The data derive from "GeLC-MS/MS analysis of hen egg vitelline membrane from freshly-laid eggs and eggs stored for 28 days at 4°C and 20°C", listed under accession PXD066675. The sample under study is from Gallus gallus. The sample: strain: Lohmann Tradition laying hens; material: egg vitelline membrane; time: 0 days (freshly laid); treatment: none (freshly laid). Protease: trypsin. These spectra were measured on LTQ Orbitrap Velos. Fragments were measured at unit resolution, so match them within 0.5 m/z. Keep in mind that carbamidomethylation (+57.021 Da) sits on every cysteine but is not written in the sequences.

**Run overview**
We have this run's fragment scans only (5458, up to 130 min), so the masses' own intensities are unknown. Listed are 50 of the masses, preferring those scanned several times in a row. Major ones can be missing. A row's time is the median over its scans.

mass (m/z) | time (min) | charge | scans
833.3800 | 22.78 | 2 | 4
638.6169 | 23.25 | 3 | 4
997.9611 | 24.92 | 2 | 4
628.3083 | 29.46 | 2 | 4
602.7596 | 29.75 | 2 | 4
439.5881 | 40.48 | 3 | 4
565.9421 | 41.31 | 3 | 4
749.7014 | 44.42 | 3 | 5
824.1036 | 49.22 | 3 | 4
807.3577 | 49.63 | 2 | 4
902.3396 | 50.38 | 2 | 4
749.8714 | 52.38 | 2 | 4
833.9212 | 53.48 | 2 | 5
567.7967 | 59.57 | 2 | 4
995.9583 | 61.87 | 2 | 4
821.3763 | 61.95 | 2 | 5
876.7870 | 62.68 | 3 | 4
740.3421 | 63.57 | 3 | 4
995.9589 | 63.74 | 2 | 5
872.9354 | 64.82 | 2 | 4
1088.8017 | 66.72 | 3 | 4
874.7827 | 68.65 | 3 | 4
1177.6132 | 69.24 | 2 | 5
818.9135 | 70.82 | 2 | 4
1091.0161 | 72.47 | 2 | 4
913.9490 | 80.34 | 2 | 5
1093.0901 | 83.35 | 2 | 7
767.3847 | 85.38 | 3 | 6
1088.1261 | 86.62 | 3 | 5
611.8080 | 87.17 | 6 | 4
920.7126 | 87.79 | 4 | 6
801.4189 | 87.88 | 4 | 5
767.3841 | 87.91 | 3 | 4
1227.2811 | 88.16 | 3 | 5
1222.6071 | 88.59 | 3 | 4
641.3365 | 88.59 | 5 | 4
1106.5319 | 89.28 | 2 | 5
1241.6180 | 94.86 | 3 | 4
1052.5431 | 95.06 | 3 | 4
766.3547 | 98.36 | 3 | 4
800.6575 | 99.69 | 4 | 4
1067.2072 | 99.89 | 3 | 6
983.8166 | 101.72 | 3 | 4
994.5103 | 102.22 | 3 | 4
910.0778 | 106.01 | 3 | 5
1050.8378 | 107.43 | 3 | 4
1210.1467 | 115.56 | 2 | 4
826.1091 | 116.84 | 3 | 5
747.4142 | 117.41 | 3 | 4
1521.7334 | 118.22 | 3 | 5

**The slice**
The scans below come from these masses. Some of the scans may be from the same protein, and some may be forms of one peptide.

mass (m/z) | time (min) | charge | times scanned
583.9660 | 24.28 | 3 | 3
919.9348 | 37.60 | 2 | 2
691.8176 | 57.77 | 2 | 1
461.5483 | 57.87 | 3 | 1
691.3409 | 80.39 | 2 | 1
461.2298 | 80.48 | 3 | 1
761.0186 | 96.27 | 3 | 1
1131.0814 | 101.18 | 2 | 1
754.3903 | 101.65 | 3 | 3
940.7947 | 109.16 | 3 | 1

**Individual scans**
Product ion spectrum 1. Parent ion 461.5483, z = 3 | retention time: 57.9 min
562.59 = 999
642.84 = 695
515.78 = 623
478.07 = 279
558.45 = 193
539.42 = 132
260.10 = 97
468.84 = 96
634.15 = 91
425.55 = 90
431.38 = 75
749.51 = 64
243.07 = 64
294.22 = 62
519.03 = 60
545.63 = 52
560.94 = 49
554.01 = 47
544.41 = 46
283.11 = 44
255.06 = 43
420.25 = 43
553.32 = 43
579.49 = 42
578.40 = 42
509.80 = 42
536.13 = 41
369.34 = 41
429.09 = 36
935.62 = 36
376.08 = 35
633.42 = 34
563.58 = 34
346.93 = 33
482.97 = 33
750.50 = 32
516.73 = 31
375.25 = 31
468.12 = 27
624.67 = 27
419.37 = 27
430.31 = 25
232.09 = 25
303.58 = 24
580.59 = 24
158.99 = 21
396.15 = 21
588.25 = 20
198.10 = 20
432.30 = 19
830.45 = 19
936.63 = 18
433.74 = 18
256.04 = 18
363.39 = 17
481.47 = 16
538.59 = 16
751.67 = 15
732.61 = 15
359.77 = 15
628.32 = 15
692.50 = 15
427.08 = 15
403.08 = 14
Putative peptide: VCSTWGNFHFK 0.99
Annotated peaks: 562.59 [y9^2]; 260.10 [b2]; 634.15 [b5 or y10-NH3^2]; 431.38 [y3]; 749.51 [y6]; 294.22 [y2]; 519.03 [y8^2]; 578.40 [y4]; 935.62 [y7]; 750.50 [y6+i]; 232.09 [a2]; 432.30 [y3+i]; 936.63 [y7+i]

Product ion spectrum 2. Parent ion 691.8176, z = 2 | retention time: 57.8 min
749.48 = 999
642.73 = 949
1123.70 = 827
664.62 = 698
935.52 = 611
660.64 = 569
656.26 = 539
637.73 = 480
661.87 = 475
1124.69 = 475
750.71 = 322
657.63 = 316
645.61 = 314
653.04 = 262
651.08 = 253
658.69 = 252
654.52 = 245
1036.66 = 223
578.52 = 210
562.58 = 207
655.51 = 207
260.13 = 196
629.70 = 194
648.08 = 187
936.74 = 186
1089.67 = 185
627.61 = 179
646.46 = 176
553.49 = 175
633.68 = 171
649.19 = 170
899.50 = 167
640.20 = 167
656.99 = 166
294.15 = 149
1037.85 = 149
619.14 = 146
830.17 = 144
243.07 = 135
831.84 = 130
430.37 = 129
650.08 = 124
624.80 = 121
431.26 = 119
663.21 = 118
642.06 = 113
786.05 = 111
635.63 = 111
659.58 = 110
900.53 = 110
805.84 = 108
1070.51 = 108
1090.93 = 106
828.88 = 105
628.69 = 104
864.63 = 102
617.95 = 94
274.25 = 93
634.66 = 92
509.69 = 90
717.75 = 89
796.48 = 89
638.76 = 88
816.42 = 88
Same neutral mass as scan 1, at another charge and at about the same time. Shared peaks include that scan's b2, y2, y4, y6, y7 and y9^2.
Putative peptide: VCSTWGNFHFK 0.99
Annotated peaks: 749.48 [y6]; 642.73 [y10^2]; 1123.70 [y9]; 935.52 [y7]; 1124.69 [y9+i]; 1036.66 [y8]; 578.52 [y4]; 562.58 [y9^2]; 260.13 [b2]; 1089.67 [b9]; 294.15 [y2]; 1037.85 [y8+i]; 430.37 [b4-H2O]

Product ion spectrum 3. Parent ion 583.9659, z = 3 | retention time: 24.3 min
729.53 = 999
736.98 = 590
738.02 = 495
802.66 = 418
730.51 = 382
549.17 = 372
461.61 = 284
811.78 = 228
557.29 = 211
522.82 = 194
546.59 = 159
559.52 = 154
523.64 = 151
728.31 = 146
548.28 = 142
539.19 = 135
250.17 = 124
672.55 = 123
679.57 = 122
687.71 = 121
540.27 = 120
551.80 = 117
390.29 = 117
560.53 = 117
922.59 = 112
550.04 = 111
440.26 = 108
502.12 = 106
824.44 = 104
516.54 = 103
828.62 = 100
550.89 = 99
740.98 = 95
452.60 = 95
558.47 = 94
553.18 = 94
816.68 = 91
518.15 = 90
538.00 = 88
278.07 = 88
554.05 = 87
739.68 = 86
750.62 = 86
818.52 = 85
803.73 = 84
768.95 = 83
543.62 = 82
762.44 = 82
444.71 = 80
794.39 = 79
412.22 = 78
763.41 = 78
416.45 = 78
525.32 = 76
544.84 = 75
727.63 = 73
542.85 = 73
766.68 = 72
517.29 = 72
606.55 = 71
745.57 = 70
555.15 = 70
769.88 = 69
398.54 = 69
Putative peptide: NYDRVNCVGLFHKK 0.99
Annotated peaks: 729.53 [y6]; 736.98 [y12^2]; 802.66 [b13^2]; 730.51 [y6+i]; 549.17 [b4]; 559.52 [y4]; 250.17 [a2]; 672.55 [y5]; 679.57 [y11^2]; 551.80 [y9^2]; 922.59 [b7]; 550.04 [b4+i]; 828.62 [y7]; 278.07 [b2]; 818.52 [y13^2]; 762.44 [b6]; 412.22 [y3]; 745.57 [b6-NH3]

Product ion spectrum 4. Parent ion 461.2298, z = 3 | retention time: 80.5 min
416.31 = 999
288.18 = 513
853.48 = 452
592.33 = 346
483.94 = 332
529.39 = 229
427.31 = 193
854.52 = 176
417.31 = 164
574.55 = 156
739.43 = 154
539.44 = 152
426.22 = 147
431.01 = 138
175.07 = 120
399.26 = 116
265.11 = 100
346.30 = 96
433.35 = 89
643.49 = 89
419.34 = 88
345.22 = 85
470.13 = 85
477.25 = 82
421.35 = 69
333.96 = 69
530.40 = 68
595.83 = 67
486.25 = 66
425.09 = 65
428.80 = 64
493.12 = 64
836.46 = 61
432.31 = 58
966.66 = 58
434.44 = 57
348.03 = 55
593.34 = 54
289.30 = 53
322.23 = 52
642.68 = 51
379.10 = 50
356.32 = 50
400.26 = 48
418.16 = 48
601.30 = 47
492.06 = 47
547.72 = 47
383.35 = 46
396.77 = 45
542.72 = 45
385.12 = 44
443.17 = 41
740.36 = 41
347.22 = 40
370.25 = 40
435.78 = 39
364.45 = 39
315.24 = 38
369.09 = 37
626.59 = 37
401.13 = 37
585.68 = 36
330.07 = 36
Putative peptide: SPYEDFNIQIR 0.99
Annotated peaks: 416.31 [y3]; 288.18 [y2]; 853.48 [b7]; 592.33 [b5]; 483.94 [b8^2]; 529.39 [y4]; 427.31 [b7^2]; 854.52 [b7+i]; 417.31 [y3+i]; 739.43 [b6]; 175.07 [y1]; 399.26 [y3-NH3]; 265.11 [y4^2]; 643.49 [y5]; 477.25 [b4]; 530.40 [y4+i]; 966.66 [b8]; 593.34 [b5+i]; 322.23 [y5^2]; 740.36 [b6+i]; 370.25 [b6^2]

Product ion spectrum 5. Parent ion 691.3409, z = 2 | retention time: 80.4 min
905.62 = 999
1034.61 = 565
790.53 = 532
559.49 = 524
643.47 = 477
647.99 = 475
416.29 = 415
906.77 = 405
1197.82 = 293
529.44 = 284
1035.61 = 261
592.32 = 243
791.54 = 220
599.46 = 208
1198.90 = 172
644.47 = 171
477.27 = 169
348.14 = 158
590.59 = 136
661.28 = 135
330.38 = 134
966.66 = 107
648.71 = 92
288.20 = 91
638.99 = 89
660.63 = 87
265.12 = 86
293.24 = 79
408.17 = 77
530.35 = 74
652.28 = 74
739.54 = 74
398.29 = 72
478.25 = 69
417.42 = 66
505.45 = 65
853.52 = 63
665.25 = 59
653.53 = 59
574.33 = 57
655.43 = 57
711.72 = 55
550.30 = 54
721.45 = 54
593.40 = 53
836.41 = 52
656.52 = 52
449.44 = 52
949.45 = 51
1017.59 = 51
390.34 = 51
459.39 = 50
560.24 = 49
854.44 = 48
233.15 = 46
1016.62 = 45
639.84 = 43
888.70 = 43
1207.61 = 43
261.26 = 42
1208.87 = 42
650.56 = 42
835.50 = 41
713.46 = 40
The same neutral mass as scan 4, at another charge and at about the same time. The peaks in common include that scan's b4, b5, b7, b8, y2, y3, y4 and y5.
Putative peptide: SPYEDFNIQIR 0.99
Annotated peaks: 905.62 [y7]; 1034.61 [y8]; 790.53 [y6]; 643.47 [y5]; 647.99 [y10^2]; 416.29 [y3]; 906.77 [y7+i]; 1197.82 [y9]; 529.44 [y4]; 1035.61 [y8+i]; 592.32 [b5]; 791.54 [y6+i]; 599.46 [y9^2]; 1198.90 [y9+i]; 644.47 [y5+i]; 477.27 [b4]; 348.14 [b3]; 590.59 [y9-H2O^2]; 966.66 [b8]; 288.20 [y2]; 638.99 [y10-H2O^2]; 530.35 [y4+i]; 398.29 [y3-H2O]; 478.25 [b4+i]; 417.42 [y3+i]; 853.52 [b7]; 574.33 [b5-H2O]; 721.45 [b6-H2O]; 593.40 [b5+i]; 836.41 [b7-NH3]; 949.45 [b8-NH3]; 1017.59 [y8-NH3]; 459.39 [b4-H2O]; 1016.62 [y8-H2O]; 1207.61 [b10]; 835.50 [b7-H2O]

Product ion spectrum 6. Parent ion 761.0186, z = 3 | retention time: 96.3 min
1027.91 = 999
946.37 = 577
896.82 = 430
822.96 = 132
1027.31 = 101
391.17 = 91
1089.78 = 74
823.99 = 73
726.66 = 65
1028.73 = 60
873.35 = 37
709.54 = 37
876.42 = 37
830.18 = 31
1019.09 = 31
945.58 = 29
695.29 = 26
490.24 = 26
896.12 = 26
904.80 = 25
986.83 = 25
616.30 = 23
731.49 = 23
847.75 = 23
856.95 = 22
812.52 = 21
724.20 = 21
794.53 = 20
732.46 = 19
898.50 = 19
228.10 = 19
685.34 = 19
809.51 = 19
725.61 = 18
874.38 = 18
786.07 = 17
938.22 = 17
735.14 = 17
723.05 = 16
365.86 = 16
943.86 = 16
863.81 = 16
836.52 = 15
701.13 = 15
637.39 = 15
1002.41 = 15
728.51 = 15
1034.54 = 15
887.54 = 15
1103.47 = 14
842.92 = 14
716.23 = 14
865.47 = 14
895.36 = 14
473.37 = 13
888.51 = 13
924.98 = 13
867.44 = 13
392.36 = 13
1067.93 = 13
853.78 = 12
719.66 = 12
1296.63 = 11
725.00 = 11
Putative peptide: NLYVFGAVWKTEDCYQCK 0.90
Annotated peaks: 1027.91 [y16^2]; 946.37 [y15^2]; 896.82 [y14^2]; 822.96 [y13^2]; 391.17 [b3]; 873.35 [y6]; 709.54 [y10^2]; 490.24 [b4]; 616.30 [y9^2]; 874.38 [y6+i]; 392.36 [b3+i]

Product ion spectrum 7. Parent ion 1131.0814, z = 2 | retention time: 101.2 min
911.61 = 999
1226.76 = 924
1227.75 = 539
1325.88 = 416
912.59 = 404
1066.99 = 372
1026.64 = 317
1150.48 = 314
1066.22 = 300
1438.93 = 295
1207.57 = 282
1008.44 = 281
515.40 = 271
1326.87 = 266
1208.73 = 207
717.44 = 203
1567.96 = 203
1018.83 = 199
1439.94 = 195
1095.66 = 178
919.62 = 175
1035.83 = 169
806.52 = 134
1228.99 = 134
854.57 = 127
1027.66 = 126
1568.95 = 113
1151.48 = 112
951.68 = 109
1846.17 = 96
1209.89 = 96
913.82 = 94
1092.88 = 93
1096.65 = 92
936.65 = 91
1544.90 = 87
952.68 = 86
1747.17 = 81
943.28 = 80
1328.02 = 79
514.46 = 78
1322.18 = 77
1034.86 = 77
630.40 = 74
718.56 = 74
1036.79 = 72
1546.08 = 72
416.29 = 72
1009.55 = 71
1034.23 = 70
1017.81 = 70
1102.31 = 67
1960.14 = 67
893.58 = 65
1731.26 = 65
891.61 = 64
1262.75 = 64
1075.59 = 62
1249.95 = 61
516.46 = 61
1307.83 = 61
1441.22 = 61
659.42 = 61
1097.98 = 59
Putative peptide: VFLGNYELVLSDGHSDVIQR 0.99
Annotated peaks: 911.61 [y8]; 1226.76 [y11]; 1227.75 [y11+i]; 1325.88 [y12]; 912.59 [y8+i]; 1026.64 [y9]; 1438.93 [y13]; 1008.44 [y18^2]; 515.40 [y4]; 1326.87 [y12+i]; 717.44 [y6]; 1567.96 [y14]; 1439.94 [y13+i]; 1095.66 [y10-H2O]; 919.62 [b8-NH3]; 1035.83 [b9]; 806.52 [b7-NH3]; 854.57 [y7]; 1027.66 [y9+i]; 1568.95 [y14+i]; 951.68 [y17^2]; 1846.17 [b17]; 936.65 [b8]; 1544.90 [b14]; 1747.17 [b16]; 514.46 [b5-NH3]; 630.40 [y5]; 718.56 [y6+i]; 1036.79 [b9+i]; 1546.08 [b14+i]; 416.29 [y3]; 1017.81 [b9-H2O]; 893.58 [y8-H2O]; 516.46 [y4+i]; 1307.83 [y12-H2O]

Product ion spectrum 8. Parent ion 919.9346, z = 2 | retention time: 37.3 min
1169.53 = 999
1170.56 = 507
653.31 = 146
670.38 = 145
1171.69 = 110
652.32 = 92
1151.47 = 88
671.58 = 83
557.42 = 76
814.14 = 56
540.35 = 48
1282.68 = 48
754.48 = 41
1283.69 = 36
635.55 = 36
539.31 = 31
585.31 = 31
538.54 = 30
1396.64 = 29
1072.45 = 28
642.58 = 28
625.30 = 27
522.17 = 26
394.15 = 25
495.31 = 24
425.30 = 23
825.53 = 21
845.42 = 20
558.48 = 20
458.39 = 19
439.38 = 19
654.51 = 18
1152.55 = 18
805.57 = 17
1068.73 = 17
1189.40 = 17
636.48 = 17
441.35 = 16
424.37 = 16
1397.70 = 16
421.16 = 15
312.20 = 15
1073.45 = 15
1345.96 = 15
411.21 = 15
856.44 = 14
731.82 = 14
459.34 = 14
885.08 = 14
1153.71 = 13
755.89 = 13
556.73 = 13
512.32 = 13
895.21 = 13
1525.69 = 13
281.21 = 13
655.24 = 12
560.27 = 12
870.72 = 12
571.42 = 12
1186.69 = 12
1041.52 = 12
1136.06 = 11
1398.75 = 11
Putative peptide: VITENIPCGTTGTTCSK 0.99
Annotated peaks: 1169.53 [y11]; 1170.56 [y11+i]; 653.31 [y6]; 670.38 [b6]; 652.32 [b6-H2O]; 1151.47 [y11-H2O]; 557.42 [b5]; 814.14 [y15^2]; 540.35 [b5-NH3]; 1282.68 [y12]; 1283.69 [y12+i]; 539.31 [b5-H2O]; 585.31 [y11^2]; 1396.64 [y13]; 1072.45 [y10]; 394.15 [y3]; 495.31 [y4]; 425.30 [b4-H2O]; 558.48 [b5+i]; 1397.70 [y13+i]; 1073.45 [y10+i]

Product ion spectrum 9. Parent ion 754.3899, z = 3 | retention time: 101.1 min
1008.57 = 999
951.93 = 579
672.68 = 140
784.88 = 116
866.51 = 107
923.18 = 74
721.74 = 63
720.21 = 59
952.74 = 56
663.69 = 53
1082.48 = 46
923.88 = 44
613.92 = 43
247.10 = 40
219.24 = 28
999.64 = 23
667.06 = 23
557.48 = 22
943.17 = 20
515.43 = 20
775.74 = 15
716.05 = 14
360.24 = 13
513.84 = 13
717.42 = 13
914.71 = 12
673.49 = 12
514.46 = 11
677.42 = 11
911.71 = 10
Putative peptide: VFLGNYELVLSDGHSDVIQR 0.99
Annotated peaks: 951.93 [y17^2]; 672.68 [y18^3]; 784.88 [y14^2]; 923.18 [y16^2]; 721.74 [y19^3]; 720.21 [y13^2]; 663.69 [y12^2]; 923.88 [b17^2]; 613.92 [y11^2]; 247.10 [b2]; 219.24 [a2]; 557.48 [y10^2]; 360.24 [b3]; 717.42 [y6]

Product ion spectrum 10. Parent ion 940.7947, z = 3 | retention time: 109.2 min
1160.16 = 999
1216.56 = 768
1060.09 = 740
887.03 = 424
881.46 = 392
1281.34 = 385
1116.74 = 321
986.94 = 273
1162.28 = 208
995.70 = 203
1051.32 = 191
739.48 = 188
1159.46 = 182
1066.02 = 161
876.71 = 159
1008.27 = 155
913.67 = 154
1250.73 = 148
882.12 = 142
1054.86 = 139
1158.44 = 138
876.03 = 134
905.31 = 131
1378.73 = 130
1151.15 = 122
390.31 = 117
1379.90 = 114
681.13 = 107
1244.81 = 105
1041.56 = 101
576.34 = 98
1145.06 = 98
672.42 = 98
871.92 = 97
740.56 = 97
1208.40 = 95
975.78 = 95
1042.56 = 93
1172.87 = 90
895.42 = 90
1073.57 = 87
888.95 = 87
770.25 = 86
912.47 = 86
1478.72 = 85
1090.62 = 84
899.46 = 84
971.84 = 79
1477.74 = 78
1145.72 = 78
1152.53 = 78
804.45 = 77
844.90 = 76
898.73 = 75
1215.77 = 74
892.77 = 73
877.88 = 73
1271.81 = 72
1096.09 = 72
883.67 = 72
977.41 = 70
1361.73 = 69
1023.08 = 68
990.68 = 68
Putative peptide: YPEISIEQVGQVVQCDVHYGLVCK 0.99
Annotated peaks: 1216.56 [y21^2]; 881.46 [y15^2]; 739.48 [y6 or y12^2]; 876.71 [y7]; 1250.73 [y10]; 1378.73 [y11]; 390.31 [b3]; 1379.90 [y11+i]; 1244.81 [b11]; 1041.56 [b18^2 or b9-H2O]; 576.34 [y5]; 672.42 [b12^2]; 1208.40 [b21^2]; 975.78 [y8]; 1073.57 [y9-NH3]; 1478.72 [y12+i]; 1090.62 [y9]; 1477.74 [y12]; 804.45 [a7]; 877.88 [y7+i]; 1271.81 [y22-H2O^2]; 1361.73 [y11-NH3]

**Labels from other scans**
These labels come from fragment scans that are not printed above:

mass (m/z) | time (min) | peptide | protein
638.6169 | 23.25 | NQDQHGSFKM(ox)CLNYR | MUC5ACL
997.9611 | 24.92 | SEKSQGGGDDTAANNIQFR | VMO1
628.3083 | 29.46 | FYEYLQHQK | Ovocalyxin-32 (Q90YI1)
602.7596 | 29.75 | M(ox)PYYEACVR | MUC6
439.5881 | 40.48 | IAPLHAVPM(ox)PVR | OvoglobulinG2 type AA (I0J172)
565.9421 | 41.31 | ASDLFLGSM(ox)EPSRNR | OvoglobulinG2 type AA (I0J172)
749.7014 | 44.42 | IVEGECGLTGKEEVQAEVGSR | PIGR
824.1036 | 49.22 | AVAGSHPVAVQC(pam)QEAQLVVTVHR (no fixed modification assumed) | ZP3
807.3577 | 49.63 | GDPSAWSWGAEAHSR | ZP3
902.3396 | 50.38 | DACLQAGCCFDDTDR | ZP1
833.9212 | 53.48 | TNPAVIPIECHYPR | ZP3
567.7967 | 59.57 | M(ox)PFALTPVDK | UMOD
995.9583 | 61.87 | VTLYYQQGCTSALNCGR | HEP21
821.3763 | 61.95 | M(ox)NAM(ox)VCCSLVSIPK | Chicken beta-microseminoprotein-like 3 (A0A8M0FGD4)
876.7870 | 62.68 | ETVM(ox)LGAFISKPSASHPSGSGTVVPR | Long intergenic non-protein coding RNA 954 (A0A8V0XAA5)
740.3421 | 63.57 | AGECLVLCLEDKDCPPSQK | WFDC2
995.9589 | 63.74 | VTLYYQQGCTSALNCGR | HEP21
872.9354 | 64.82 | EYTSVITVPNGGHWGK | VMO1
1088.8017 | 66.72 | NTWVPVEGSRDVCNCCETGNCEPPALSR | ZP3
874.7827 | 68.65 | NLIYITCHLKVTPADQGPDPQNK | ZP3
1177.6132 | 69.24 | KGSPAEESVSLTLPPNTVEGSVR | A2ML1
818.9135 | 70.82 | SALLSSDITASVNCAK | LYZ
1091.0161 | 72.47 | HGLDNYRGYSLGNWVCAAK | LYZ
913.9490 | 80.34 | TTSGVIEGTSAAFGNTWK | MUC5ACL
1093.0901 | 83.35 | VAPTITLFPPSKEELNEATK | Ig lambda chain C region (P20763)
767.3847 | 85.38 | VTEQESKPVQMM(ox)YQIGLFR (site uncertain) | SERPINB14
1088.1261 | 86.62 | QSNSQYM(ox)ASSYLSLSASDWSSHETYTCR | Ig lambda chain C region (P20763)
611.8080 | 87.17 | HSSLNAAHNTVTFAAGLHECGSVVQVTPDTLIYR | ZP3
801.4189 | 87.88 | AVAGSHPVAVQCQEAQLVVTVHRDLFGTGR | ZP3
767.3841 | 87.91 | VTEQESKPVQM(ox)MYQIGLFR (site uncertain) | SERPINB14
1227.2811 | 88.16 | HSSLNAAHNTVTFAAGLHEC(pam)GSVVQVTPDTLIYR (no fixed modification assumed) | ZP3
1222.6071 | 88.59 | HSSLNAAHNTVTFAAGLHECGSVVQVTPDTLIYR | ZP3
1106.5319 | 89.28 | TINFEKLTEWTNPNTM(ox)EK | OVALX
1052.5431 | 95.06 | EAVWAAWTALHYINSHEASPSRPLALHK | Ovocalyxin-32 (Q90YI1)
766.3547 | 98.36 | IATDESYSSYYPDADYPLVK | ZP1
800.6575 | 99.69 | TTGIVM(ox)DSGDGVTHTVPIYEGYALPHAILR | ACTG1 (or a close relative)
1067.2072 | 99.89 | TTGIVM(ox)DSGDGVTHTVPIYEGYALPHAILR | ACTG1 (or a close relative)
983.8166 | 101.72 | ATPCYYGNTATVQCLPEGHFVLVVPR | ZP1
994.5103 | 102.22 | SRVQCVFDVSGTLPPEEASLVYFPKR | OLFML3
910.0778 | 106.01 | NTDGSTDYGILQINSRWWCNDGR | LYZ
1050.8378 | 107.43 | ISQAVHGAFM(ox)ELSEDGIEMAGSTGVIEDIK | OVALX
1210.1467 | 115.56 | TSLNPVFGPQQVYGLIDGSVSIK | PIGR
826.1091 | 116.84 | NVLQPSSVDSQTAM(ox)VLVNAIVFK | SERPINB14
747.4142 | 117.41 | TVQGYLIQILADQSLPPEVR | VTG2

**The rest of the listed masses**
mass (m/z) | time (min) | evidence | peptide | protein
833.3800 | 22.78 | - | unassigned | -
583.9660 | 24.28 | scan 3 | NYDRVNCVGLFHKK | Chicken beta-microseminoprotein-like 3 (A0A8M0FGD4)
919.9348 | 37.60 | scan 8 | VITENIPCGTTGTTCSK | MUC5ACL
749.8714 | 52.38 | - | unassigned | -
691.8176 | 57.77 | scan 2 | VCSTWGNFHFK | MUC5ACL
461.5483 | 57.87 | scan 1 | VCSTWGNFHFK | MUC5ACL
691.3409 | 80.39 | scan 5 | SPYEDFNIQIR | MUC5ACL
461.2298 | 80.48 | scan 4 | SPYEDFNIQIR | MUC5ACL
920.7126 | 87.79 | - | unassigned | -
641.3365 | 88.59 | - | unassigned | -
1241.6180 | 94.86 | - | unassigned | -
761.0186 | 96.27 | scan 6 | NLYVFGAVWKTEDCYQCK | Chicken beta-microseminoprotein-like 3 (A0A8M0FGD4)
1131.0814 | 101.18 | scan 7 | VFLGNYELVLSDGHSDVIQR | MUC5ACL
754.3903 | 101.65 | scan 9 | VFLGNYELVLSDGHSDVIQR | MUC5ACL
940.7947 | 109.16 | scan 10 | YPEISIEQVGQVVQCDVHYGLVCK | MUC5ACL
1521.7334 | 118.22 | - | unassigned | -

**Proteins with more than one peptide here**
- Scans 1, 2, 4, 5, 7, 8, 9 and 10: 5 peptides of VWFD domain-containing protein (MUC5ACL, A0A8V0ZNE4). These scans cover residues 82-92, 115-125, 949-965, 969-988 and 1954-1977 of its 2139 residues.
- Scans 3 and 6: 2 peptides of Chicken beta-microseminoprotein-like 3 (A0A8M0FGD4). These scans cover residues 17-34 and 51-64 of its 87 residues.